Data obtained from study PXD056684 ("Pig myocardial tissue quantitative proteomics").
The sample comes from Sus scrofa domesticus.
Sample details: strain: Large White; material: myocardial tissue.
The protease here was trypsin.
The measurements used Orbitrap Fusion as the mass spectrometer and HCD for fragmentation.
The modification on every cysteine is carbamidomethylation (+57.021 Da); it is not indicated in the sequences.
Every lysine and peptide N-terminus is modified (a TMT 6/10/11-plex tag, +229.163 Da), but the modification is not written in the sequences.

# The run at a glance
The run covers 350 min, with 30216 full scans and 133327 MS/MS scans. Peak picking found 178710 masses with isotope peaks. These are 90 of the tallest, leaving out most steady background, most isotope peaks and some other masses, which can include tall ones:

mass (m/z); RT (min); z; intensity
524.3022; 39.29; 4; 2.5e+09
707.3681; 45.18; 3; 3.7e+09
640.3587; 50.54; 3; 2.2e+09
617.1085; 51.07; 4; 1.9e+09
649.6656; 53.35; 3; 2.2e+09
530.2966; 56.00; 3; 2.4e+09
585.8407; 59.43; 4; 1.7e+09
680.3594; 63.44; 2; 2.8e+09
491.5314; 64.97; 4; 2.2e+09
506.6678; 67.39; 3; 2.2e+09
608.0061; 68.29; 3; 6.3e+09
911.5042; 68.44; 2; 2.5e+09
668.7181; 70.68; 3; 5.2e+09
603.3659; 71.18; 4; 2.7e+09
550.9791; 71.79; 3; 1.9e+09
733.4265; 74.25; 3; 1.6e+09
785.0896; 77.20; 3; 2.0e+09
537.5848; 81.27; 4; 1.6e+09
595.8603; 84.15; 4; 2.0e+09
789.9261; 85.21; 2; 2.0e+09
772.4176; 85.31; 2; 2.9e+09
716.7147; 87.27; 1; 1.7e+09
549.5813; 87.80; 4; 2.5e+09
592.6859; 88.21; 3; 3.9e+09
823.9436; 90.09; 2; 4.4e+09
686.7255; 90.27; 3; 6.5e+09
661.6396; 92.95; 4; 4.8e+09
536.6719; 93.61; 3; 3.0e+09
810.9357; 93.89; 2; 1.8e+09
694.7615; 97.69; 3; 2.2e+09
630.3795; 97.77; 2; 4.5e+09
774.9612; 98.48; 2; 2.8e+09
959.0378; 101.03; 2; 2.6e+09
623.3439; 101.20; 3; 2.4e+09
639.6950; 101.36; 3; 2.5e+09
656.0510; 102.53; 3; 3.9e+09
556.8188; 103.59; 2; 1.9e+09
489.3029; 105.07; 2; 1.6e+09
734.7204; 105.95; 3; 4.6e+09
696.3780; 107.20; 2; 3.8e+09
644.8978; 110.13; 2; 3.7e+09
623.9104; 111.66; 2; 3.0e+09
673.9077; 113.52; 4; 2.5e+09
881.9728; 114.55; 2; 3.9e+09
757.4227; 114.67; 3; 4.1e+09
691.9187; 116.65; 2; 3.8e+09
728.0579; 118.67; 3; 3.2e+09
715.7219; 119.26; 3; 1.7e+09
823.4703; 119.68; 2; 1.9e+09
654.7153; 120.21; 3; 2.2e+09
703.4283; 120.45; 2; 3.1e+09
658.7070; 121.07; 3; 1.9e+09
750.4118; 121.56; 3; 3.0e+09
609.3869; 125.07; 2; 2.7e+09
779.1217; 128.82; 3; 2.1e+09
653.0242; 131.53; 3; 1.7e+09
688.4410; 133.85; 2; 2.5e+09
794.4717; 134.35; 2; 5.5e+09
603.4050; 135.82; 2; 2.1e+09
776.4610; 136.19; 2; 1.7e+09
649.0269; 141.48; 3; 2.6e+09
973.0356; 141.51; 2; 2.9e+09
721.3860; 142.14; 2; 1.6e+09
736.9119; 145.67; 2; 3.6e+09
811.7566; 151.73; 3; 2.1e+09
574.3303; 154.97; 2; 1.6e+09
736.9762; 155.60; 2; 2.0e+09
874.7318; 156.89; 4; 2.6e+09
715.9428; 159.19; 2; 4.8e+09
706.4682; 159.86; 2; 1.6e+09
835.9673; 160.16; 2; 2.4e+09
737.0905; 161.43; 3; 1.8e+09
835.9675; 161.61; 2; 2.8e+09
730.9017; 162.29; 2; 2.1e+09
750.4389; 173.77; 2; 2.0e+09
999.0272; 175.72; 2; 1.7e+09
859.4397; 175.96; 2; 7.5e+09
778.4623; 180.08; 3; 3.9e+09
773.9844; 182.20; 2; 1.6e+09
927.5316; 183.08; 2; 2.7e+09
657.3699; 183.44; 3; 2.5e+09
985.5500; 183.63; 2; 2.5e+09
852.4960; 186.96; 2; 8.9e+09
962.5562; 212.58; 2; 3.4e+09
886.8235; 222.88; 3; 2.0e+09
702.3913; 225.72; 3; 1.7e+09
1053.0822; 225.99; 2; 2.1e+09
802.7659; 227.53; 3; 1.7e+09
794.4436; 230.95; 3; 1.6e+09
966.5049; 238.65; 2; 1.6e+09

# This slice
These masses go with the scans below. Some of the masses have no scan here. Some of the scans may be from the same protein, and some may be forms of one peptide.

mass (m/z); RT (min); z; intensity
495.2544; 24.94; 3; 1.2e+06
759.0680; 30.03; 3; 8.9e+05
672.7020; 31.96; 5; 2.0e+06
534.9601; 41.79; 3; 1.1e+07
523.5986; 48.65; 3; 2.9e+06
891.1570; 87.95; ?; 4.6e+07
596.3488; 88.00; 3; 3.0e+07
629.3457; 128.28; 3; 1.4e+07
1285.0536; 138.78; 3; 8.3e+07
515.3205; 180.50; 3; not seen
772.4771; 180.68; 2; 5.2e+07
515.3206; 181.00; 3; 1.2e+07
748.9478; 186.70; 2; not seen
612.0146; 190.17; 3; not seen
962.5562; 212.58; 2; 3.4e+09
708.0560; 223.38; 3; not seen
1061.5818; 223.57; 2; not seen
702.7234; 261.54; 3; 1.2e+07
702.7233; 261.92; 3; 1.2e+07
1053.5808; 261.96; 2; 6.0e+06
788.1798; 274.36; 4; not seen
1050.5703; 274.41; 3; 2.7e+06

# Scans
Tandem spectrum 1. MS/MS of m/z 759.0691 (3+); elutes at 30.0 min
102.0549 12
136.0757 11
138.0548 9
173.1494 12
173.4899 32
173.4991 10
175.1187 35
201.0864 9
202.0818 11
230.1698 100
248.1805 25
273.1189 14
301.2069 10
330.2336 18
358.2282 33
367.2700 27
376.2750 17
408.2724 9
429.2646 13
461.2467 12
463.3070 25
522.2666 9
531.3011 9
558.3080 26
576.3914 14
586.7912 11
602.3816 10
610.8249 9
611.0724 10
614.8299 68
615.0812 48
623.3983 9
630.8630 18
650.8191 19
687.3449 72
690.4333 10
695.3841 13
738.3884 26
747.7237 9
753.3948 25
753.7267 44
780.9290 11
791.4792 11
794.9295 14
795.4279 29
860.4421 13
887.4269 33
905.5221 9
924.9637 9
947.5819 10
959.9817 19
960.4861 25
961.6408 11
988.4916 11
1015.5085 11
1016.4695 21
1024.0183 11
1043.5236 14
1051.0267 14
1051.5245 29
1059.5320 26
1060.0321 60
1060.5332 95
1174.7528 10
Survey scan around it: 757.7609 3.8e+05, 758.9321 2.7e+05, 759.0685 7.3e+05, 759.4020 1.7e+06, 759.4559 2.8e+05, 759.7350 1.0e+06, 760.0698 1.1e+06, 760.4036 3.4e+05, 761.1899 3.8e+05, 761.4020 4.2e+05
First choice: ATEGEGSEQKIPEATNR
Reliability: 90%
Protein: Antithrombin-III (Q7M364)
Peak annotations:
102.0549 12 imm. E
136.0757 11 unknown
138.0548 9 unknown
173.1494 12 unknown
173.4899 32 unknown
173.4991 10 unknown
175.1187 35 y1
201.0864 9 unknown
202.0818 11 unknown
230.1698 100 tag ion
248.1805 25 unknown
273.1189 14 unknown
301.2069 10 b1
330.2336 18 unknown
358.2282 33 unknown
367.2700 27 unknown
376.2750 17 unknown
408.2724 9 unknown
429.2646 13 unknown
461.2467 12 y4
463.3070 25 unknown
522.2666 9 unknown
531.3011 9 b3
558.3080 26 unknown
576.3914 14 unknown
586.7912 11 unknown
602.3816 10 unknown
610.8249 9 unknown
611.0724 10 unknown
614.8299 68 unknown
615.0812 48 unknown
623.3983 9 unknown
630.8630 18 unknown
650.8191 19 unknown
687.3449 72 y6
690.4333 10 unknown
695.3841 13 unknown
738.3884 26 b10^2
747.7237 9 unknown
753.3948 25 prec-17^3
753.7267 44 prec-17^3+i
780.9290 11 unknown
791.4792 11 unknown
794.9295 14 b11^2
795.4279 29 unknown
860.4421 13 unknown
887.4269 33 unknown
905.5221 9 unknown
924.9637 9 unknown
947.5819 10 unknown
959.9817 19 unknown
960.4861 25 unknown
961.6408 11 unknown
988.4916 11 unknown
1015.5085 11 unknown
1016.4695 21 unknown
1024.0183 11 unknown
1043.5236 14 unknown
1051.0267 14 unknown
1051.5245 29 unknown
1059.5320 26 unknown
1060.0321 60 unknown
1060.5332 95 unknown
1174.7528 10 unknown

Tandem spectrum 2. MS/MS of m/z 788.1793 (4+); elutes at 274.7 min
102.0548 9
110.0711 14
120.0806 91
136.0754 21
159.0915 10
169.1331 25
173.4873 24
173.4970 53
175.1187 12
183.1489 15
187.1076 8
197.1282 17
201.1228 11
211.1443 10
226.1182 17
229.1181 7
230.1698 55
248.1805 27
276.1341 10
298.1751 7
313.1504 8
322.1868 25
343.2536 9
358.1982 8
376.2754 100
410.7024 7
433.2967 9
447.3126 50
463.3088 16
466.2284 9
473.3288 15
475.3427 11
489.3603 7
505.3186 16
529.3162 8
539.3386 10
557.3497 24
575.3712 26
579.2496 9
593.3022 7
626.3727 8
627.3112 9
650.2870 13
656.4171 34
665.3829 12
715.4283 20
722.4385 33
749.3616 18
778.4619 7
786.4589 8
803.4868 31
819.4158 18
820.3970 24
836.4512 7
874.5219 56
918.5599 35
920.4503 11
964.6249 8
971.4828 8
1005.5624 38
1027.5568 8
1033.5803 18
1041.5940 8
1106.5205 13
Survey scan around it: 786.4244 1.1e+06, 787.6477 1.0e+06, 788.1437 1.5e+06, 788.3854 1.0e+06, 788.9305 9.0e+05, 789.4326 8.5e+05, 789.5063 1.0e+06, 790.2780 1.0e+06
First choice: VIDVFAMPQSGTGVSVEAVDPVFQAK
Reliability: 90%
Protein: 26S proteasome non-ATPase regulatory subunit 14 (PSMD14, A0A8D0LYU2)
Peak annotations:
102.0548 9 imm. E
110.0711 14 unknown
120.0806 91 imm. F
136.0754 21 unknown
159.0915 10 unknown
169.1331 25 internal PV-28
173.4873 24 unknown
173.4970 53 unknown
175.1187 12 unknown
183.1489 15 unknown
187.1076 8 internal VS
197.1282 17 internal PV
201.1228 11 internal ID-28
211.1443 10 unknown
226.1182 17 internal PQ
229.1181 7 internal ID
230.1698 55 tag ion
248.1805 27 unknown
276.1341 10 internal FQ
298.1751 7 unknown
313.1504 8 internal PQS
322.1868 25 unknown
343.2536 9 unknown
358.1982 8 unknown
376.2754 100 y1
410.7024 7 unknown
433.2967 9 unknown
447.3126 50 y2
463.3088 16 unknown
466.2284 9 unknown
473.3288 15 unknown
475.3427 11 unknown
489.3603 7 unknown
505.3186 16 unknown
529.3162 8 unknown
539.3386 10 b3-18
557.3497 24 b3
575.3712 26 y3
579.2496 9 unknown
593.3022 7 unknown
626.3727 8 unknown
627.3112 9 unknown
650.2870 13 unknown
656.4171 34 b4
665.3829 12 unknown
715.4283 20 unknown
722.4385 33 y4
749.3616 18 unknown
778.4619 7 unknown
786.4589 8 unknown
803.4868 31 b5
819.4158 18 unknown
820.3970 24 unknown
836.4512 7 unknown
874.5219 56 b6
918.5599 35 y6
920.4503 11 unknown
964.6249 8 unknown
971.4828 8 unknown
1005.5624 38 b7
1027.5568 8 unknown
1033.5803 18 y7
1041.5940 8 unknown
1106.5205 13 unknown

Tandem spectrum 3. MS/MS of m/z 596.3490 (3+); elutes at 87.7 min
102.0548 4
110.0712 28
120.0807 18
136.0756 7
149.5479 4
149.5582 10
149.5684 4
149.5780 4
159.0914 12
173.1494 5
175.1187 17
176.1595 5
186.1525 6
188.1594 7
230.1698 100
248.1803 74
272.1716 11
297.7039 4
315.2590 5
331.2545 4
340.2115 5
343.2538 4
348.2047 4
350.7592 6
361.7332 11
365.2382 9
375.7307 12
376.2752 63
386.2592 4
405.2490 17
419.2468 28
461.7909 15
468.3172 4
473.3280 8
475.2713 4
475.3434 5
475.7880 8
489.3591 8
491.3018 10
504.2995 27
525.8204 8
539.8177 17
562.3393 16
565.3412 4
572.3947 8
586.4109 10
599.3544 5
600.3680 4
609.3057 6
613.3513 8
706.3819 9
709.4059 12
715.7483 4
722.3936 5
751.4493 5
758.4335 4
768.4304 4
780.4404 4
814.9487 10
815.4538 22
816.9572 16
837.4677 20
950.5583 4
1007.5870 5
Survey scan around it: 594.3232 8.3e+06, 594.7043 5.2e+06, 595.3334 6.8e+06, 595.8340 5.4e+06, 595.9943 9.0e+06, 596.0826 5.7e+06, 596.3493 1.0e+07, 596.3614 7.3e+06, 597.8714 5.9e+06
First choice: unknown

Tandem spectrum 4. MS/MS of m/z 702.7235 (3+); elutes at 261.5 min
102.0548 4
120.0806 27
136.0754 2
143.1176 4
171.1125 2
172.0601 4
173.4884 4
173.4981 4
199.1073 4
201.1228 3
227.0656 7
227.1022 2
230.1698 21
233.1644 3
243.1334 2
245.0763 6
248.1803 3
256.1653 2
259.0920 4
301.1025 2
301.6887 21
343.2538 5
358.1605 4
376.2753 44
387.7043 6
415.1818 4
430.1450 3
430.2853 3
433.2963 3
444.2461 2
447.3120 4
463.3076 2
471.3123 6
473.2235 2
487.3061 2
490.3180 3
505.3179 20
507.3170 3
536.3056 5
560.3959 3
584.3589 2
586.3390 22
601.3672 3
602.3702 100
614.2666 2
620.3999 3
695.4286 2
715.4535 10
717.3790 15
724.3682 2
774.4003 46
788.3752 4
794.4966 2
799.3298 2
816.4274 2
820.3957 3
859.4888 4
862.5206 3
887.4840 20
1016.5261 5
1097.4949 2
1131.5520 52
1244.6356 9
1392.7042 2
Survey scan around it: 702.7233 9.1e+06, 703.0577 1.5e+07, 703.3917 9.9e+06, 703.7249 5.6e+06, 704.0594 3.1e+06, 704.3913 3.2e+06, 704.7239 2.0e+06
First choice: LQDMGLEDLFIPEK
Reliability: 99%
Protein: Antithrombin-III (Q7M364)
Peak annotations:
102.0548 4 imm. E
120.0806 27 imm. F
136.0754 2 unknown
143.1176 4 internal GL-28
171.1125 2 internal GL
172.0601 4 unknown
173.4884 4 unknown
173.4981 4 unknown
199.1073 4 internal PE-28
201.1228 3 unknown
227.0656 7 internal ED-18
227.1022 2 internal PE
230.1698 21 tag ion
233.1644 3 unknown
243.1334 2 internal LE
245.0763 6 internal ED
248.1803 3 unknown
256.1653 2 unknown
259.0920 4 unknown
301.1025 2 unknown
301.6887 21 y3^2
343.2538 5 b1
358.1605 4 internal LED
376.2753 44 y1
387.7043 6 unknown
415.1818 4 internal GLED
430.1450 3 unknown
430.2853 3 unknown
433.2963 3 unknown
444.2461 2 unknown
447.3120 4 unknown
463.3076 2 unknown
471.3123 6 b2
473.2235 2 unknown
487.3061 2 y2-18
490.3180 3 unknown
505.3179 20 y2
507.3170 3 unknown
536.3056 5 unknown
560.3959 3 unknown
584.3589 2 y3-18
586.3390 22 b3
601.3672 3 unknown
602.3702 100 y3
614.2666 2 unknown
620.3999 3 unknown
695.4286 2 unknown
715.4535 10 y4
717.3790 15 b4
724.3682 2 unknown
774.4003 46 b5
788.3752 4 unknown
794.4966 2 unknown
799.3298 2 unknown
816.4274 2 unknown
820.3957 3 unknown
859.4888 4 a6
862.5206 3 y5
887.4840 20 b6
1016.5261 5 b7
1097.4949 2 unknown
1131.5520 52 b8
1244.6356 9 b9
1392.7042 2 unknown

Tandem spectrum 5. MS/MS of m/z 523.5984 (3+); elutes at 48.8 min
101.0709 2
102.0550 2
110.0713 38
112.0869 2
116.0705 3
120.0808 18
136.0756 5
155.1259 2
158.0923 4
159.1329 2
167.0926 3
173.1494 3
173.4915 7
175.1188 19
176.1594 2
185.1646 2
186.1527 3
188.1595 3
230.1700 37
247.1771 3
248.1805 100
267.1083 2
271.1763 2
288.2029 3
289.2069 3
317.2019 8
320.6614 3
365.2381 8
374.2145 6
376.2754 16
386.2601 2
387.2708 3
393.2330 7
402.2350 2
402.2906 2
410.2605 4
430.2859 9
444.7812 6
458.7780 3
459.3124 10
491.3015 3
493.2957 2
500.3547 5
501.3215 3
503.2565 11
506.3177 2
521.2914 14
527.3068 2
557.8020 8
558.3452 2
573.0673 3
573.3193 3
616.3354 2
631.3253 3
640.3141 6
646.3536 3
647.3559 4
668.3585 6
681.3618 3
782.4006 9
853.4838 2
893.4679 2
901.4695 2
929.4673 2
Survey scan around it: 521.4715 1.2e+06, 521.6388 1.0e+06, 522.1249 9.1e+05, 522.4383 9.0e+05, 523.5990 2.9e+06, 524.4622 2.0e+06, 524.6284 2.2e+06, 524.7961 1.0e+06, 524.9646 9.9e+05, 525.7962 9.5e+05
First choice: YQFNFHEAQR
Reliability: 99%
Protein: Hyaluronan and proteoglycan link protein 3 (HAPLN3, A0A4X1U6R5)
Peak annotations:
101.0709 2 imm. Q
102.0550 2 imm. E
110.0713 38 imm. H
112.0869 2 imm. R-17
116.0705 3 unknown
120.0808 18 imm. F
136.0756 5 imm. Y
155.1259 2 unknown
158.0923 4 y1-17
159.1329 2 unknown
167.0926 3 unknown
173.1494 3 unknown
173.4915 7 unknown
175.1188 19 y1
176.1594 2 unknown
185.1646 2 unknown
186.1527 3 unknown
188.1595 3 unknown
230.1700 37 tag ion
247.1771 3 unknown
248.1805 100 unknown
267.1083 2 unknown
271.1763 2 unknown
288.2029 3 unknown
289.2069 3 unknown
317.2019 8 unknown
320.6614 3 y5^2
365.2381 8 a1
374.2145 6 y3
376.2754 16 unknown
386.2601 2 unknown
387.2708 3 unknown
393.2330 7 b1
402.2350 2 unknown
402.2906 2 unknown
410.2605 4 unknown
430.2859 9 unknown
444.7812 6 unknown
458.7780 3 unknown
459.3124 10 unknown
491.3015 3 unknown
493.2957 2 a2
500.3547 5 unknown
501.3215 3 unknown
503.2565 11 y4
506.3177 2 unknown
521.2914 14 b2
527.3068 2 unknown
557.8020 8 unknown
558.3452 2 unknown
573.0673 3 unknown
573.3193 3 unknown
616.3354 2 unknown
631.3253 3 unknown
640.3141 6 y5
646.3536 3 unknown
647.3559 4 unknown
668.3585 6 b3
681.3618 3 unknown
782.4006 9 b4
853.4838 2 unknown
893.4679 2 unknown
901.4695 2 a5
929.4673 2 b5

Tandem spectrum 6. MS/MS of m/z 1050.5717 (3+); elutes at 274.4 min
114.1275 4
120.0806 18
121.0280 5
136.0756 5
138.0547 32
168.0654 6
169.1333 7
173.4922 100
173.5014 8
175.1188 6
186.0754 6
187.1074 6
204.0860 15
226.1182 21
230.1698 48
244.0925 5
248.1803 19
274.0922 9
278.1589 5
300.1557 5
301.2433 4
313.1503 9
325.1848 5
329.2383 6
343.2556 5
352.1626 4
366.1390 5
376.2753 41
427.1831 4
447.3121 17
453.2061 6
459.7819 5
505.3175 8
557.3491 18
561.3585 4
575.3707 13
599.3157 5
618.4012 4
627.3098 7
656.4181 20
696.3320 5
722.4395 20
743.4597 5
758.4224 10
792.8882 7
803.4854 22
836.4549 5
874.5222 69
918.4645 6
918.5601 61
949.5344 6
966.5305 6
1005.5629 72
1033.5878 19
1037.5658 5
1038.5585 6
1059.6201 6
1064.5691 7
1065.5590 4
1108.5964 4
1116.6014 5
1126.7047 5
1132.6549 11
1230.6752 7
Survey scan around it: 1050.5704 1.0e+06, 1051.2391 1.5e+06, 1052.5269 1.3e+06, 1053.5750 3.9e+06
The same neutral mass as scan 2, in a different charge state and at about the same time. Recurring here: that scan's b6, b7, y1, y2, y3, y4, y6 and y7.
First choice: VIDVFAMPQSGTGVSVEAVDPVFQAK
Reliability: 99%
Protein: 26S proteasome non-ATPase regulatory subunit 14 (PSMD14, A0A8D0LYU2)
Peak annotations:
114.1275 4 unknown
120.0806 18 imm. F
121.0280 5 unknown
136.0756 5 unknown
138.0547 32 unknown
168.0654 6 unknown
169.1333 7 unknown
173.4922 100 unknown
173.5014 8 unknown
175.1188 6 unknown
186.0754 6 unknown
187.1074 6 internal VS
204.0860 15 unknown
226.1182 21 internal PQ
230.1698 48 tag ion
244.0925 5 unknown
248.1803 19 unknown
274.0922 9 unknown
278.1589 5 unknown
300.1557 5 internal VEA
301.2433 4 a1
313.1503 9 internal PQS
325.1848 5 unknown
329.2383 6 b1
343.2556 5 unknown
352.1626 4 unknown
366.1390 5 unknown
376.2753 41 y1
427.1831 4 unknown
447.3121 17 y2
453.2061 6 unknown
459.7819 5 y6^2
505.3175 8 unknown
557.3491 18 b3
561.3585 4 unknown
575.3707 13 y3
599.3157 5 unknown
618.4012 4 unknown
627.3098 7 unknown
656.4181 20 b4
696.3320 5 unknown
722.4395 20 y4
743.4597 5 unknown
758.4224 10 unknown
792.8882 7 unknown
803.4854 22 b5
836.4549 5 unknown
874.5222 69 b6
918.4645 6 unknown
918.5601 61 y6
949.5344 6 unknown
966.5305 6 unknown
1005.5629 72 b7
1033.5878 19 y7
1037.5658 5 unknown
1038.5585 6 unknown
1059.6201 6 unknown
1064.5691 7 unknown
1065.5590 4 unknown
1108.5964 4 unknown
1116.6014 5 unknown
1126.7047 5 unknown
1132.6549 11 y8
1230.6752 7 b9

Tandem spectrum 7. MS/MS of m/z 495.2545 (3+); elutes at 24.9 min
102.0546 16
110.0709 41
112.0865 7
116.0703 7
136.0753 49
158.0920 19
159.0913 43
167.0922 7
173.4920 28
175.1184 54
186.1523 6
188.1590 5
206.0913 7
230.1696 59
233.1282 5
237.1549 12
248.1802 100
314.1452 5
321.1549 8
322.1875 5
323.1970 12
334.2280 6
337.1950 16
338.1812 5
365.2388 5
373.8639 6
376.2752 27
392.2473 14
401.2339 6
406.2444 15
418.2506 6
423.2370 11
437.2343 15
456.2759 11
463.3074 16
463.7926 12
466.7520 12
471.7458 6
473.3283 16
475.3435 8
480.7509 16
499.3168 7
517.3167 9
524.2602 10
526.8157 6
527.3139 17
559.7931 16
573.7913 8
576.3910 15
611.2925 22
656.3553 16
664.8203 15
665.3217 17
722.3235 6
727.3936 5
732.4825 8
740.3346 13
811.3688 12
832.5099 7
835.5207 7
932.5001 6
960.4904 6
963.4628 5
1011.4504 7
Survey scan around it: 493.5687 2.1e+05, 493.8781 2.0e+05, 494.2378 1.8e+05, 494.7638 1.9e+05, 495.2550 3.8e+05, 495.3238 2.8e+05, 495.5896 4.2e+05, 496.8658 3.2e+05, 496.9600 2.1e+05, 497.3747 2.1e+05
First choice: SRAEAESWYR
Reliability: 99%
Protein: IF rod domain-containing protein (LOC100621844, A0A8D0PSA7)
Peak annotations:
102.0546 16 imm. E
110.0709 41 unknown
112.0865 7 imm. R-17
116.0703 7 unknown
136.0753 49 imm. Y
158.0920 19 y1-17
159.0913 43 imm. W
167.0922 7 unknown
173.4920 28 unknown
175.1184 54 y1
186.1523 6 unknown
188.1590 5 unknown
206.0913 7 unknown
230.1696 59 tag ion
233.1282 5 unknown
237.1549 12 b2^2
248.1802 100 unknown
314.1452 5 y7^3
321.1549 8 y2-17
322.1875 5 unknown
323.1970 12 unknown
334.2280 6 unknown
337.1950 16 b4^2
338.1812 5 y2
365.2388 5 unknown
373.8639 6 unknown
376.2752 27 unknown
392.2473 14 unknown
401.2339 6 unknown
406.2444 15 unknown
418.2506 6 unknown
423.2370 11 unknown
437.2343 15 b6^2
456.2759 11 b2-17
463.3074 16 unknown
463.7926 12 unknown
466.7520 12 unknown
471.7458 6 b7-18^2
473.3283 16 unknown
475.3435 8 unknown
480.7509 16 b7^2
499.3168 7 unknown
517.3167 9 unknown
524.2602 10 y3
526.8157 6 unknown
527.3139 17 b3-17
559.7931 16 unknown
573.7913 8 b8^2
576.3910 15 unknown
611.2925 22 y4
656.3553 16 b4-17
664.8203 15 unknown
665.3217 17 unknown
722.3235 6 y5-18
727.3936 5 b5-17
732.4825 8 unknown
740.3346 13 y5
811.3688 12 y6
832.5099 7 unknown
835.5207 7 unknown
932.5001 6 a7
960.4904 6 b7
963.4628 5 unknown
1011.4504 7 y8

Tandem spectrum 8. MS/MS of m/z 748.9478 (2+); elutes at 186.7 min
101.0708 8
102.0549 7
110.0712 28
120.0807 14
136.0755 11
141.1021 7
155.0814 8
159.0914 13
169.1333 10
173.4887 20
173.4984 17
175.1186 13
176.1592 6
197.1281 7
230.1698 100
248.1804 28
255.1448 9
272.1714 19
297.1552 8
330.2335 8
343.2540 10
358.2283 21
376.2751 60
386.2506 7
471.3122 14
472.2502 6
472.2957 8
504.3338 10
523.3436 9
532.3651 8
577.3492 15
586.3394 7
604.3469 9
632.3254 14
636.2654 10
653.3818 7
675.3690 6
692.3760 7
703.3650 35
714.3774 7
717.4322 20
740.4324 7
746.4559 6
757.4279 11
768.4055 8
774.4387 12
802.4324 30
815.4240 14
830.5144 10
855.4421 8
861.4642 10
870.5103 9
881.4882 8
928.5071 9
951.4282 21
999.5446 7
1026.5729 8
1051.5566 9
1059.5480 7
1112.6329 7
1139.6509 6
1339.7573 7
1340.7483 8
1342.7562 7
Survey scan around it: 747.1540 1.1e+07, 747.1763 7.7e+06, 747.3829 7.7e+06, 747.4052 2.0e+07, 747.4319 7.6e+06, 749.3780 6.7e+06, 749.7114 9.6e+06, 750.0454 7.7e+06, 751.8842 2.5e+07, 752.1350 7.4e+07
First choice: QLFENLFK
Reliability: 99%
Protein: AFG1-like ATPase (AFG1L, I3LAD2)
Peak annotations:
101.0708 8 imm. Q
102.0549 7 imm. E
110.0712 28 unknown
120.0807 14 imm. F
136.0755 11 unknown
141.1021 7 unknown
155.0814 8 unknown
159.0914 13 unknown
169.1333 10 unknown
173.4887 20 unknown
173.4984 17 unknown
175.1186 13 unknown
176.1592 6 unknown
197.1281 7 unknown
230.1698 100 tag ion
248.1804 28 unknown
255.1448 9 unknown
272.1714 19 unknown
297.1552 8 unknown
330.2335 8 a1
343.2540 10 unknown
358.2283 21 b1
376.2751 60 y1
386.2506 7 unknown
471.3122 14 b2
472.2502 6 unknown
472.2957 8 unknown
504.3338 10 unknown
523.3436 9 y2
532.3651 8 unknown
577.3492 15 unknown
586.3394 7 unknown
604.3469 9 unknown
632.3254 14 unknown
636.2654 10 unknown
653.3818 7 unknown
675.3690 6 unknown
692.3760 7 unknown
703.3650 35 unknown
714.3774 7 unknown
717.4322 20 unknown
740.4324 7 prec-17^2
746.4559 6 unknown
757.4279 11 unknown
768.4055 8 unknown
774.4387 12 unknown
802.4324 30 unknown
815.4240 14 unknown
830.5144 10 unknown
855.4421 8 unknown
861.4642 10 b5
870.5103 9 unknown
881.4882 8 unknown
928.5071 9 unknown
951.4282 21 unknown
999.5446 7 unknown
1026.5729 8 y6
1051.5566 9 unknown
1059.5480 7 unknown
1112.6329 7 unknown
1139.6509 6 unknown
1339.7573 7 unknown
1340.7483 8 unknown
1342.7562 7 unknown

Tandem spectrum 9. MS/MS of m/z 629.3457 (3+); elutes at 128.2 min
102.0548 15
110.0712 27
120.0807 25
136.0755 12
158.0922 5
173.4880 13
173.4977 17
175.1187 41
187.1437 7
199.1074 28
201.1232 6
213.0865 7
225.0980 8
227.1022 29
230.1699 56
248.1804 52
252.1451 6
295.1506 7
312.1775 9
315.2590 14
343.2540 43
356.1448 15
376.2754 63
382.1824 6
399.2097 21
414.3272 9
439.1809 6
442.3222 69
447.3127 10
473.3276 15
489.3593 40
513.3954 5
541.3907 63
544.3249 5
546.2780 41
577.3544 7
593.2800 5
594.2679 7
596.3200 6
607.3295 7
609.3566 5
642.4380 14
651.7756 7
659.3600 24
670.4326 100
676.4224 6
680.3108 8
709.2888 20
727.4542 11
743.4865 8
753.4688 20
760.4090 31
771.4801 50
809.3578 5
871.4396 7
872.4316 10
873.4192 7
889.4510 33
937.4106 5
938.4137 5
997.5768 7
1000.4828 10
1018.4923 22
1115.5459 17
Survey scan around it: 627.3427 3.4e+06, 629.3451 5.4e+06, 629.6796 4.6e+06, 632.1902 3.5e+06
First choice: LVVETPEETLFSHR
Reliability: 99%
Protein: Hyaluronan and proteoglycan link protein 3 (HAPLN3, A0A4X1U6R5)
Peak annotations:
102.0548 15 imm. E
110.0712 27 imm. H
120.0807 25 imm. F
136.0755 12 unknown
158.0922 5 y1-17
173.4880 13 unknown
173.4977 17 unknown
175.1187 41 y1
187.1437 7 unknown
199.1074 28 internal TP
201.1232 6 unknown
213.0865 7 unknown
225.0980 8 internal SH
227.1022 29 internal PE
230.1699 56 tag ion
248.1804 52 unknown
252.1451 6 unknown
295.1506 7 y2-17
312.1775 9 y2
315.2590 14 a1
343.2540 43 b1
356.1448 15 internal PEE
376.2754 63 unknown
382.1824 6 y3-17
399.2097 21 y3
414.3272 9 a2
439.1809 6 unknown
442.3222 69 b2
447.3127 10 unknown
473.3276 15 unknown
489.3593 40 unknown
513.3954 5 a3
541.3907 63 b3
544.3249 5 unknown
546.2780 41 y4
577.3544 7 unknown
593.2800 5 unknown
594.2679 7 unknown
596.3200 6 unknown
607.3295 7 unknown
609.3566 5 unknown
642.4380 14 a4
651.7756 7 unknown
659.3600 24 y5
670.4326 100 b4
676.4224 6 unknown
680.3108 8 unknown
709.2888 20 unknown
727.4542 11 unknown
743.4865 8 a5
753.4688 20 b5-18
760.4090 31 y6
771.4801 50 b5
809.3578 5 unknown
871.4396 7 y7-18
872.4316 10 y7-17
873.4192 7 unknown
889.4510 33 y7
937.4106 5 unknown
938.4137 5 unknown
997.5768 7 b7
1000.4828 10 y8-18
1018.4923 22 y8
1115.5459 17 y9
Probable second peptide in the scan: DM(ox)TSEQLDDILK (3+), giving y1 376.2754, y2 489.3593, b3 593.2800, b4 680.3108, b5 809.3578, b6 937.4106

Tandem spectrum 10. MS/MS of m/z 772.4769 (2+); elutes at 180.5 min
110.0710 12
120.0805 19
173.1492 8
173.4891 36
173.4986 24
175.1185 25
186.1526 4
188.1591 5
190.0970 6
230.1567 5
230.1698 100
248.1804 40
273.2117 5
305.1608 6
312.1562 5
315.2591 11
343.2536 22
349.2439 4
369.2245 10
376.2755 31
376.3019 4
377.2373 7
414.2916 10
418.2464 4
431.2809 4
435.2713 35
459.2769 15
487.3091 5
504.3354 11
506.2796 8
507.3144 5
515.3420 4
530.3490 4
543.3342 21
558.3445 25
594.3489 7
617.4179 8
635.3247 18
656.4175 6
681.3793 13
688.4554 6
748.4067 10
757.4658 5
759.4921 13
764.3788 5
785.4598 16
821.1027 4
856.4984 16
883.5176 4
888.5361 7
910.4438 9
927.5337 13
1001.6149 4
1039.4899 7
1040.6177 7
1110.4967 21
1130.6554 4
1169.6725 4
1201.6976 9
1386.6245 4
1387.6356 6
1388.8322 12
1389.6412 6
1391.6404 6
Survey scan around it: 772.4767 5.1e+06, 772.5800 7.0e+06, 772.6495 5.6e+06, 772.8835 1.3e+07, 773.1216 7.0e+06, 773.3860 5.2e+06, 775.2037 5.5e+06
First choice: LAELEAALQK
Reliability: 99%
Protein: IF rod domain-containing protein (LOC100621844, A0A8D0PSA7)
Peak annotations:
110.0710 12 unknown
120.0805 19 unknown
173.1492 8 unknown
173.4891 36 unknown
173.4986 24 unknown
175.1185 25 unknown
186.1526 4 unknown
188.1591 5 unknown
190.0970 6 unknown
230.1567 5 unknown
230.1698 100 tag ion
248.1804 40 unknown
273.2117 5 unknown
305.1608 6 unknown
312.1562 5 unknown
315.2591 11 a1
343.2536 22 b1
349.2439 4 unknown
369.2245 10 unknown
376.2755 31 y1
376.3019 4 unknown
377.2373 7 unknown
414.2916 10 b2
418.2464 4 unknown
431.2809 4 unknown
435.2713 35 unknown
459.2769 15 unknown
487.3091 5 y2-17
504.3354 11 y2
506.2796 8 unknown
507.3144 5 unknown
515.3420 4 a3
530.3490 4 unknown
543.3342 21 b3
558.3445 25 unknown
594.3489 7 unknown
617.4179 8 y3
635.3247 18 unknown
656.4175 6 b4
681.3793 13 unknown
688.4554 6 y4
748.4067 10 unknown
757.4658 5 a5
759.4921 13 y5
764.3788 5 unknown
785.4598 16 b5
821.1027 4 unknown
856.4984 16 b6
883.5176 4 unknown
888.5361 7 y6
910.4438 9 unknown
927.5337 13 b7
1001.6149 4 y7
1039.4899 7 unknown
1040.6177 7 b8
1110.4967 21 unknown
1130.6554 4 y8
1169.6725 4 unknown
1201.6976 9 y9
1386.6245 4 unknown
1387.6356 6 unknown
1388.8322 12 unknown
1389.6412 6 unknown
1391.6404 6 unknown
Probable second peptide in the scan: FEELCSDLFR (2+), giving y1 175.1185, y3 435.2713, b2 506.2796, b3 635.3247, b4 748.4067, y7 910.4438, y8 1039.4899, b7 1110.4967

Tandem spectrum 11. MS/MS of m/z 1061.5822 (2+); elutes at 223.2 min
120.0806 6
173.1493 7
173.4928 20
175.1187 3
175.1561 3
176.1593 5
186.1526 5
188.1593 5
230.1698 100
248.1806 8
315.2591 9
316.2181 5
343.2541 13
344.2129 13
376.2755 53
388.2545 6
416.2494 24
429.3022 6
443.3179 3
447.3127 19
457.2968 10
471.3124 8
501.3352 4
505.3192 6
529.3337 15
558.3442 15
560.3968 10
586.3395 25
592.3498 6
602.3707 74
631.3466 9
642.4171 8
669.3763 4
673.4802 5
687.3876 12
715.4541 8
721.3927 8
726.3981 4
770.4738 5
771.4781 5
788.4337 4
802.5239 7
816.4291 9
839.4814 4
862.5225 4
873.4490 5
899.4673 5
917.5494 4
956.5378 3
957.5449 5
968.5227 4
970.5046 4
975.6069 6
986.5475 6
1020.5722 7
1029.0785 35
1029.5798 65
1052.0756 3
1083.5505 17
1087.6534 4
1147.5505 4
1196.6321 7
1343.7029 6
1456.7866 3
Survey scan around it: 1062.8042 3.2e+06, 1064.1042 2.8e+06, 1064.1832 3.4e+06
Compared with scan 4, this peptide measures about 16.00 Da heavier. The peaks in common include scan 4's b1, b2, b3, y1, y2, y3, y4 and y5. Shifted by that mass: that scan's b8 to 1147.5505.
First choice: LQDM(ox)GLEDLFIPEK
Reliability: 95%
Protein: Antithrombin-III (Q7M364)
Peak annotations:
120.0806 6 imm. F
173.1493 7 unknown
173.4928 20 unknown
175.1187 3 unknown
175.1561 3 unknown
176.1593 5 unknown
186.1526 5 unknown
188.1593 5 unknown
230.1698 100 tag ion
248.1806 8 unknown
315.2591 9 a1
316.2181 5 unknown
343.2541 13 b1
344.2129 13 unknown
376.2755 53 y1
388.2545 6 unknown
416.2494 24 unknown
429.3022 6 unknown
443.3179 3 a2
447.3127 19 unknown
457.2968 10 unknown
471.3124 8 b2
501.3352 4 unknown
505.3192 6 y2
529.3337 15 unknown
558.3442 15 a3
560.3968 10 unknown
586.3395 25 b3
592.3498 6 unknown
602.3707 74 y3
631.3466 9 unknown
642.4171 8 unknown
669.3763 4 b4-64
673.4802 5 unknown
687.3876 12 unknown
715.4541 8 y4
721.3927 8 unknown
726.3981 4 b5-64
770.4738 5 unknown
771.4781 5 unknown
788.4337 4 unknown
802.5239 7 unknown
816.4291 9 unknown
839.4814 4 b6-64
862.5225 4 y5
873.4490 5 unknown
899.4673 5 unknown
917.5494 4 unknown
956.5378 3 unknown
957.5449 5 unknown
968.5227 4 b7-64
970.5046 4 unknown
975.6069 6 y6
986.5475 6 unknown
1020.5722 7 unknown
1029.0785 35 unknown
1029.5798 65 prec-64^2
1052.0756 3 unknown
1083.5505 17 b8-64
1087.6534 4 unknown
1147.5505 4 b8
1196.6321 7 b9-64
1343.7029 6 b10-64
1456.7866 3 b11-64
Probable second peptide in the scan: NLTEEM(ox)AGLDEIIAK (2+), giving y2 447.3127, b2 457.2968, y3 560.3968, y4 673.4802, b4 687.3876, y5 802.5239, b5 816.4291, y6 917.5494, y8 1087.6534

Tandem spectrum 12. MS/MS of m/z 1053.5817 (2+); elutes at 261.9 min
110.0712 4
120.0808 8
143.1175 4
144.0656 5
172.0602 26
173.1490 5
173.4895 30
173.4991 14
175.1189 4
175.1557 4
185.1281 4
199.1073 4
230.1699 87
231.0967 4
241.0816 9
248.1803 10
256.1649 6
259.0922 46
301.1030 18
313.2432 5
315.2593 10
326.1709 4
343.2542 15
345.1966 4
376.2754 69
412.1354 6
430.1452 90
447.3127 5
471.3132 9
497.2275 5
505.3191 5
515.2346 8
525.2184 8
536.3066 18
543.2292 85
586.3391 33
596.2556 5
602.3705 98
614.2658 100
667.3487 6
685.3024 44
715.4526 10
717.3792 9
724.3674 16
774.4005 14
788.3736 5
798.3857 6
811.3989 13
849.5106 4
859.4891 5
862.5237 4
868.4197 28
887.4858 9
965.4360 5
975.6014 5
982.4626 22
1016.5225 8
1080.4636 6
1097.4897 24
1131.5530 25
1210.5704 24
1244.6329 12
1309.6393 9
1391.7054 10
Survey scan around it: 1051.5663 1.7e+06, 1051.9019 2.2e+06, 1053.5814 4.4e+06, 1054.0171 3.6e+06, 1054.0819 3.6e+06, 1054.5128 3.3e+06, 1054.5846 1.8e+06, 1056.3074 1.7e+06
Same neutral mass as scan 4, at another charge and at about the same time. The peaks in common include scan 4's b7, b8, b9, y1, y2, y3, y4 and y5.
First choice: LQDMGLEDLFIPEK
Reliability: 99%
Protein: Antithrombin-III (Q7M364)
Peak annotations:
110.0712 4 unknown
120.0808 8 imm. F
143.1175 4 unknown
144.0656 5 unknown
172.0602 26 unknown
173.1490 5 unknown
173.4895 30 unknown
173.4991 14 unknown
175.1189 4 unknown
175.1557 4 unknown
185.1281 4 unknown
199.1073 4 unknown
230.1699 87 tag ion
231.0967 4 unknown
241.0816 9 unknown
248.1803 10 unknown
256.1649 6 unknown
259.0922 46 unknown
301.1030 18 unknown
313.2432 5 unknown
315.2593 10 a1
326.1709 4 unknown
343.2542 15 b1
345.1966 4 unknown
376.2754 69 y1
412.1354 6 unknown
430.1452 90 unknown
447.3127 5 unknown
471.3132 9 b2
497.2275 5 unknown
505.3191 5 y2
515.2346 8 unknown
525.2184 8 unknown
536.3066 18 unknown
543.2292 85 unknown
586.3391 33 b3
596.2556 5 unknown
602.3705 98 y3
614.2658 100 unknown
667.3487 6 unknown
685.3024 44 unknown
715.4526 10 y4
717.3792 9 b4
724.3674 16 unknown
774.4005 14 b5
788.3736 5 unknown
798.3857 6 unknown
811.3989 13 unknown
849.5106 4 unknown
859.4891 5 a6
862.5237 4 y5
868.4197 28 unknown
887.4858 9 b6
965.4360 5 unknown
975.6014 5 y6
982.4626 22 unknown
1016.5225 8 b7
1080.4636 6 unknown
1097.4897 24 unknown
1131.5530 25 b8
1210.5704 24 unknown
1244.6329 12 b9
1309.6393 9 unknown
1391.7054 10 b10

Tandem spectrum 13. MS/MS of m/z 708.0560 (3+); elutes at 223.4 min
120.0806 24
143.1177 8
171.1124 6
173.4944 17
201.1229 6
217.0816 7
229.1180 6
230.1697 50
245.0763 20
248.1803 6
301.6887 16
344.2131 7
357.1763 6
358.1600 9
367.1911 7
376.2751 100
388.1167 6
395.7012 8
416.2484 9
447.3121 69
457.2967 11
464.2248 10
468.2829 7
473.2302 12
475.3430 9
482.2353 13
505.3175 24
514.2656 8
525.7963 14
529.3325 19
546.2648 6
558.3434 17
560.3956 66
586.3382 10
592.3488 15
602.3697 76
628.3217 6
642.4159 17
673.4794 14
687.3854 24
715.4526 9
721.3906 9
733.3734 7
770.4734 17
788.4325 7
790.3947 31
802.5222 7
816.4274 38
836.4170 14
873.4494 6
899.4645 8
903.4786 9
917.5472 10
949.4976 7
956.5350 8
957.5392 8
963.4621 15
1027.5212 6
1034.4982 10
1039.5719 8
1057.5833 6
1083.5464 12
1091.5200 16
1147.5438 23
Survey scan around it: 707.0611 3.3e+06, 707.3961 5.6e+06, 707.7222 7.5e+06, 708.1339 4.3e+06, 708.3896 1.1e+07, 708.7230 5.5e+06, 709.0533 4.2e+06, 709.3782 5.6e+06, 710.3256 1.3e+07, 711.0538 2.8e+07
Same neutral mass as scan 11, at another charge and at about the same time. Recurring here: that scan's b3, b8, y1, y2, y3 and y4.
First choice: LQDM(ox)GLEDLFIPEK
Reliability: 99%
Protein: Antithrombin-III (Q7M364)
Peak annotations:
120.0806 24 imm. F
143.1177 8 unknown
171.1124 6 unknown
173.4944 17 unknown
201.1229 6 unknown
217.0816 7 unknown
229.1180 6 unknown
230.1697 50 tag ion
245.0763 20 unknown
248.1803 6 unknown
301.6887 16 y3^2
344.2131 7 unknown
357.1763 6 unknown
358.1600 9 internal LED
367.1911 7 unknown
376.2751 100 y1
388.1167 6 unknown
395.7012 8 unknown
416.2484 9 unknown
447.3121 69 unknown
457.2967 11 unknown
464.2248 10 unknown
468.2829 7 unknown
473.2302 12 unknown
475.3430 9 unknown
482.2353 13 unknown
505.3175 24 y2
514.2656 8 unknown
525.7963 14 unknown
529.3325 19 unknown
546.2648 6 unknown
558.3434 17 a3
560.3956 66 unknown
586.3382 10 b3
592.3488 15 unknown
602.3697 76 y3
628.3217 6 unknown
642.4159 17 unknown
673.4794 14 unknown
687.3854 24 unknown
715.4526 9 y4
721.3906 9 unknown
733.3734 7 b4
770.4734 17 unknown
788.4325 7 unknown
790.3947 31 b5
802.5222 7 unknown
816.4274 38 unknown
836.4170 14 unknown
873.4494 6 unknown
899.4645 8 unknown
903.4786 9 b6
917.5472 10 unknown
949.4976 7 unknown
956.5350 8 unknown
957.5392 8 unknown
963.4621 15 unknown
1027.5212 6 unknown
1034.4982 10 unknown
1039.5719 8 unknown
1057.5833 6 unknown
1083.5464 12 b8-64
1091.5200 16 unknown
1147.5438 23 b8
Probable second peptide in the scan: NLTEEM(ox)AGLDEIIAK (3+), giving y2 447.3121, b2 457.2967, y3 560.3956, y4 673.4794, b4 687.3854, y5 802.5222, b5 816.4274, y6 917.5472, b6 963.4621, b7 1034.4982, b8 1091.5200

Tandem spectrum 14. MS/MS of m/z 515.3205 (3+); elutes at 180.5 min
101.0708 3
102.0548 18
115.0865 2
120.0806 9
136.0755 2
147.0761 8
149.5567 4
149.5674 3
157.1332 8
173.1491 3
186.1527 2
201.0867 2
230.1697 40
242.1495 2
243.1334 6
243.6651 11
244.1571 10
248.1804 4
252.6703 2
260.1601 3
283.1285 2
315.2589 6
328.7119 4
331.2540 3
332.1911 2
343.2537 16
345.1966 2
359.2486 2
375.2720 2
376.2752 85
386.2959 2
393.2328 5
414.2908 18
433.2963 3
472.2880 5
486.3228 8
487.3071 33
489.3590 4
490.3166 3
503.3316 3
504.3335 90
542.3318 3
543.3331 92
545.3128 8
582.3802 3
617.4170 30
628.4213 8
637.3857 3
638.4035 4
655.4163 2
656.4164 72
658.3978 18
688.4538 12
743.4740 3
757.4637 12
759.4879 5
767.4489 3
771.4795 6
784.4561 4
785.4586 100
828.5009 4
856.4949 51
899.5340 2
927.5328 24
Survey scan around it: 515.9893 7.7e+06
Same neutral mass as scan 10, at another charge and at about the same time. The peaks in common include that scan's b5, b6, b7, y1, y2, y3, y4 and y5.
First choice: LAELEAALQK
Reliability: 99%
Protein: IF rod domain-containing protein (LOC100621844, A0A8D0PSA7)
Peak annotations:
101.0708 3 imm. Q
102.0548 18 imm. E
115.0865 2 unknown
120.0806 9 unknown
136.0755 2 unknown
147.0761 8 unknown
149.5567 4 unknown
149.5674 3 unknown
157.1332 8 unknown
173.1491 3 unknown
186.1527 2 unknown
201.0867 2 internal AE
230.1697 40 tag ion
242.1495 2 internal LQ
243.1334 6 internal EL
243.6651 11 unknown
244.1571 10 y2-17^2
248.1804 4 unknown
252.6703 2 y2^2
260.1601 3 unknown
283.1285 2 unknown
315.2589 6 a1
328.7119 4 unknown
331.2540 3 unknown
332.1911 2 unknown
343.2537 16 b1
345.1966 2 unknown
359.2486 2 y1-17
375.2720 2 unknown
376.2752 85 y1
386.2959 2 a2
393.2328 5 unknown
414.2908 18 b2
433.2963 3 unknown
472.2880 5 unknown
486.3228 8 y2-18
487.3071 33 y2-17
489.3590 4 unknown
490.3166 3 unknown
503.3316 3 unknown
504.3335 90 y2
542.3318 3 unknown
543.3331 92 b3
545.3128 8 unknown
582.3802 3 unknown
617.4170 30 y3
628.4213 8 a4
637.3857 3 unknown
638.4035 4 b4-18
655.4163 2 unknown
656.4164 72 b4
658.3978 18 unknown
688.4538 12 y4
743.4740 3 unknown
757.4637 12 a5
759.4879 5 y5
767.4489 3 b5-18
771.4795 6 unknown
784.4561 4 unknown
785.4586 100 b5
828.5009 4 a6
856.4949 51 b6
899.5340 2 a7
927.5328 24 b7

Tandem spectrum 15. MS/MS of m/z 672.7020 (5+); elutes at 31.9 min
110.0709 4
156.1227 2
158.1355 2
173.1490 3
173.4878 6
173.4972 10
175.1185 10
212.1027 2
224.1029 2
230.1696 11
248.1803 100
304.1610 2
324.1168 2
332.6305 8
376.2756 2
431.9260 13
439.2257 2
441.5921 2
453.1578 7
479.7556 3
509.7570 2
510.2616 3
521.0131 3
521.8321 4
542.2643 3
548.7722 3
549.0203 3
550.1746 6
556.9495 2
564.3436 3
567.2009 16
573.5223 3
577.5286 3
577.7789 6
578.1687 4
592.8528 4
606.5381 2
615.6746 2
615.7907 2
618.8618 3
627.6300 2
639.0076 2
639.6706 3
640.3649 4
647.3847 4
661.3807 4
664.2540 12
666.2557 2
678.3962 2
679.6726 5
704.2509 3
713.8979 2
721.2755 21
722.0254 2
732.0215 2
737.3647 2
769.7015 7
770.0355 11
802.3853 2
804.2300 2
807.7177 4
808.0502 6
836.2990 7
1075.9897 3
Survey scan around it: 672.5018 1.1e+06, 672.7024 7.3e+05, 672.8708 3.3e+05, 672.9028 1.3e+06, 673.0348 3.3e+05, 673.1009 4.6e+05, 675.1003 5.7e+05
First choice: unknown

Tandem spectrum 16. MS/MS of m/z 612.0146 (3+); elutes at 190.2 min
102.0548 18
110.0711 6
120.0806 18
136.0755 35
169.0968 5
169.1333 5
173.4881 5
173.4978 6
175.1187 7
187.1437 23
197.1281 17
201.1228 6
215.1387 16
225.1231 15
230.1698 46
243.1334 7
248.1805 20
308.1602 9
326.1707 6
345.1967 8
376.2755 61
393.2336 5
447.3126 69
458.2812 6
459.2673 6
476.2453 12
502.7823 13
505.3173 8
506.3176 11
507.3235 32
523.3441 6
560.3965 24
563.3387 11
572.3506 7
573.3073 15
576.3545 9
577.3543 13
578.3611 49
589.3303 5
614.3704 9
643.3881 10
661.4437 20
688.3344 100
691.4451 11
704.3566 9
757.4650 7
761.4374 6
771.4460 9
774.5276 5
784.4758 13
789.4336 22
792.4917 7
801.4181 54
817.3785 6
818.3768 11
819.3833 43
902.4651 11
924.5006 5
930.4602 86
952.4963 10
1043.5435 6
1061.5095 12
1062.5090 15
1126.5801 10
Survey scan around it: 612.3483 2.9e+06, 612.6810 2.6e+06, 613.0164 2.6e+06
First choice: DLDMNNIVAEIK as its M+1 isotope
Reliability: 45%
Could also be: PSPYEKTRNQR - 10%
The fragments do not clearly separate these candidates.
Protein: IF rod domain-containing protein (LOC100621844, A0A8D0PSA7), if the peptide is right
Peak annotations (top candidate):
102.0548 18 imm. E
110.0711 6 unknown
120.0806 18 unknown
136.0755 35 unknown
169.0968 5 unknown
169.1333 5 unknown
173.4881 5 unknown
173.4978 6 unknown
175.1187 7 unknown
187.1437 23 unknown
197.1281 17 unknown
201.1228 6 unknown
215.1387 16 unknown
225.1231 15 unknown
230.1698 46 tag ion
243.1334 7 unknown
248.1805 20 unknown
308.1602 9 unknown
326.1707 6 unknown
345.1967 8 b1
376.2755 61 y1
393.2336 5 unknown
447.3126 69 unknown
458.2812 6 b2
459.2673 6 unknown
476.2453 12 unknown
502.7823 13 unknown
505.3173 8 unknown
506.3176 11 unknown
507.3235 32 unknown
523.3441 6 unknown
560.3965 24 unknown
563.3387 11 unknown
572.3506 7 unknown
573.3073 15 b3
576.3545 9 unknown
577.3543 13 unknown
578.3611 49 unknown
589.3303 5 unknown
614.3704 9 unknown
643.3881 10 unknown
661.4437 20 unknown
688.3344 100 unknown
691.4451 11 unknown
704.3566 9 unknown
757.4650 7 unknown
761.4374 6 unknown
771.4460 9 unknown
774.5276 5 unknown
784.4758 13 unknown
789.4336 22 unknown
792.4917 7 unknown
801.4181 54 unknown
817.3785 6 unknown
818.3768 11 unknown
819.3833 43 unknown
902.4651 11 unknown
924.5006 5 unknown
930.4602 86 unknown
952.4963 10 unknown
1043.5435 6 unknown
1061.5095 12 unknown
1062.5090 15 unknown
1126.5801 10 b8-18

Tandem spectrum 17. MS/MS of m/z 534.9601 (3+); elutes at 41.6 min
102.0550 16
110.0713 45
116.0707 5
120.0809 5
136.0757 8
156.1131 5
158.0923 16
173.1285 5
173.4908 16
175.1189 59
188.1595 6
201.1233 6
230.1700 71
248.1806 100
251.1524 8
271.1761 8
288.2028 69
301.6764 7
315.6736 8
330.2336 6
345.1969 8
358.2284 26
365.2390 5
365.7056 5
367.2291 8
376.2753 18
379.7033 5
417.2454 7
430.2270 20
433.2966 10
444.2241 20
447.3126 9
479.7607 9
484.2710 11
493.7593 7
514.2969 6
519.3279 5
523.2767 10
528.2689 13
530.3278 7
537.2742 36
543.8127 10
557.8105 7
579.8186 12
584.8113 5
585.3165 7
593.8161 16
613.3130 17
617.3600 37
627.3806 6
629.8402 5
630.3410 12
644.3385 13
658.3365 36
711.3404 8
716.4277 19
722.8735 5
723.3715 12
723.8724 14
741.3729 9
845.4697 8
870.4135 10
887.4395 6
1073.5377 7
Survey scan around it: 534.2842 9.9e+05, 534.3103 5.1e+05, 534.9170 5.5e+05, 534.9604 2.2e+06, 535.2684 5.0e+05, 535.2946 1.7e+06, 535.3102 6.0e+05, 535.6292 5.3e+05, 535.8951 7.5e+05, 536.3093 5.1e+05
First choice: DREQEVSLEIR
Reliability: 99%
Protein: Hyaluronan and proteoglycan link protein 3 (HAPLN3, A0A4X1U6R5)
Peak annotations:
102.0550 16 imm. E
110.0713 45 unknown
116.0707 5 unknown
120.0809 5 unknown
136.0757 8 unknown
156.1131 5 unknown
158.0923 16 y1-17
173.1285 5 internal SL-28
173.4908 16 unknown
175.1189 59 y1
188.1595 6 unknown
201.1233 6 internal SL
230.1700 71 tag ion
248.1806 100 unknown
251.1524 8 b2^2
271.1761 8 y2-17
288.2028 69 y2
301.6764 7 unknown
315.6736 8 b3^2
330.2336 6 unknown
345.1969 8 b1
358.2284 26 unknown
365.2390 5 unknown
365.7056 5 unknown
367.2291 8 unknown
376.2753 18 unknown
379.7033 5 b4^2
417.2454 7 y3
430.2270 20 unknown
433.2966 10 unknown
444.2241 20 b5^2
447.3126 9 unknown
479.7607 9 unknown
484.2710 11 b2-17
493.7593 7 b6^2
514.2969 6 unknown
519.3279 5 unknown
523.2767 10 unknown
528.2689 13 b7-18^2
530.3278 7 y4
537.2742 36 b7^2
543.8127 10 unknown
557.8105 7 unknown
579.8186 12 unknown
584.8113 5 b8-18^2
585.3165 7 b8-18^2+i
593.8161 16 b8^2
613.3130 17 b3-17
617.3600 37 y5
627.3806 6 unknown
629.8402 5 y10^2
630.3410 12 b3
644.3385 13 unknown
658.3365 36 b9^2
711.3404 8 unknown
716.4277 19 y6
722.8735 5 unknown
723.3715 12 unknown
723.8724 14 unknown
741.3729 9 b4-17
845.4697 8 y7
870.4135 10 b5-17
887.4395 6 b5
1073.5377 7 b7

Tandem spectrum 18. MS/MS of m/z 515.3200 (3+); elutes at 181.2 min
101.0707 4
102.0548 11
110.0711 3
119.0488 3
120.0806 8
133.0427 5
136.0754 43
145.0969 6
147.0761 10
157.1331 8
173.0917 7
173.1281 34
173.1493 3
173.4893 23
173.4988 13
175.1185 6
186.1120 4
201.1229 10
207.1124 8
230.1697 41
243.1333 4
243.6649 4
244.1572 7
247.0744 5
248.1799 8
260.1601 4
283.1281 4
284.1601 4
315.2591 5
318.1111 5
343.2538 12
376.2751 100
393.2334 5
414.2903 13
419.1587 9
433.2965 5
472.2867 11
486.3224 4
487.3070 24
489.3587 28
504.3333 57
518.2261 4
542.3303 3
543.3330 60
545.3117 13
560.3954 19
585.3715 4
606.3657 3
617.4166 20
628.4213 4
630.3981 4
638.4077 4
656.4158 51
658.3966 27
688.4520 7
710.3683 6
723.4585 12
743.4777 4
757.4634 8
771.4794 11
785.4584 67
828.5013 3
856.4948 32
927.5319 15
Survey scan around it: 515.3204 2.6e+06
Same neutral mass as scan 10, at another charge. Recurring here: that scan's b4, b5, b6, b7, y1, y2, y3 and y4.
First choice: LAELEAALQK
Reliability: 99%
Protein: IF rod domain-containing protein (LOC100621844, A0A8D0PSA7)
Peak annotations:
101.0707 4 imm. Q
102.0548 11 imm. E
110.0711 3 unknown
119.0488 3 unknown
120.0806 8 unknown
133.0427 5 unknown
136.0754 43 unknown
145.0969 6 unknown
147.0761 10 unknown
157.1331 8 unknown
173.0917 7 unknown
173.1281 34 unknown
173.1493 3 unknown
173.4893 23 unknown
173.4988 13 unknown
175.1185 6 unknown
186.1120 4 unknown
201.1229 10 unknown
207.1124 8 unknown
230.1697 41 tag ion
243.1333 4 internal EL
243.6649 4 unknown
244.1572 7 y2-17^2
247.0744 5 unknown
248.1799 8 unknown
260.1601 4 unknown
283.1281 4 unknown
284.1601 4 unknown
315.2591 5 a1
318.1111 5 unknown
343.2538 12 b1
376.2751 100 y1
393.2334 5 unknown
414.2903 13 b2
419.1587 9 unknown
433.2965 5 unknown
472.2867 11 unknown
486.3224 4 y2-18
487.3070 24 y2-17
489.3587 28 unknown
504.3333 57 y2
518.2261 4 unknown
542.3303 3 unknown
543.3330 60 b3
545.3117 13 unknown
560.3954 19 unknown
585.3715 4 unknown
606.3657 3 unknown
617.4166 20 y3
628.4213 4 a4
630.3981 4 unknown
638.4077 4 b4-18
656.4158 51 b4
658.3966 27 unknown
688.4520 7 y4
710.3683 6 unknown
723.4585 12 unknown
743.4777 4 unknown
757.4634 8 a5
771.4794 11 unknown
785.4584 67 b5
828.5013 3 a6
856.4948 32 b6
927.5319 15 b7

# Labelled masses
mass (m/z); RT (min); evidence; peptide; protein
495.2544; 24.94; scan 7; SRAEAESWYR; IF rod domain-containing protein (A0A8D0PSA7)
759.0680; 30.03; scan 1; ATEGEGSEQKIPEATNR; Antithrombin-III (Q7M364)
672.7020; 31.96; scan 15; unknown; -
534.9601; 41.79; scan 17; DREQEVSLEIR; HAPLN3
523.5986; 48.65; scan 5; YQFNFHEAQR; HAPLN3
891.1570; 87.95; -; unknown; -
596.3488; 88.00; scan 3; unknown; -
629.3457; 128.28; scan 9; LVVETPEETLFSHR; HAPLN3
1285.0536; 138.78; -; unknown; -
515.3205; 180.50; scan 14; LAELEAALQK; IF rod domain-containing protein (A0A8D0PSA7)
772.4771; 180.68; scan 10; LAELEAALQK; IF rod domain-containing protein (A0A8D0PSA7)
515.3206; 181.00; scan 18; LAELEAALQK; IF rod domain-containing protein (A0A8D0PSA7)
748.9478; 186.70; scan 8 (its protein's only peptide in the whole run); QLFENLFK; AFG1L (rests on one peptide)
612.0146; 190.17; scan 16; DLDMNNIVAEIK as its M+1 isotope (only a guess); IF rod domain-containing protein (A0A8D0PSA7), if the peptide is right
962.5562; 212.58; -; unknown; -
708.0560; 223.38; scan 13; LQDM(ox)GLEDLFIPEK; Antithrombin-III (Q7M364)
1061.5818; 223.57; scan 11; LQDM(ox)GLEDLFIPEK; Antithrombin-III (Q7M364)
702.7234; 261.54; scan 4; LQDMGLEDLFIPEK; Antithrombin-III (Q7M364)
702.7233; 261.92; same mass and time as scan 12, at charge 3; LQDMGLEDLFIPEK; Antithrombin-III (Q7M364)
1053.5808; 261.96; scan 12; LQDMGLEDLFIPEK; Antithrombin-III (Q7M364)
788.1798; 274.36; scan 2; VIDVFAMPQSGTGVSVEAVDPVFQAK; PSMD14
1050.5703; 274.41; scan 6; VIDVFAMPQSGTGVSVEAVDPVFQAK; PSMD14

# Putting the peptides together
- Scans 1, 4, 11, 12 and 13: 2 peptides of Antithrombin-III (Q7M364). These scans cover residues 31-47 and 336-349 of its 431 residues.
- Scans 5, 9 and 17: 3 peptides of Hyaluronan and proteoglycan link protein 3 (HAPLN3, A0A4X1U6R5). These scans cover residues 159-172, 234-244 and 287-296 of its 470 residues.
- Scans 7, 10, 14 and 18: 2 peptides of IF rod domain-containing protein (LOC100621844, A0A8D0PSA7). These scans cover residues 344-353 and 423-432 of its 538 residues. Scan 16 may belong here too.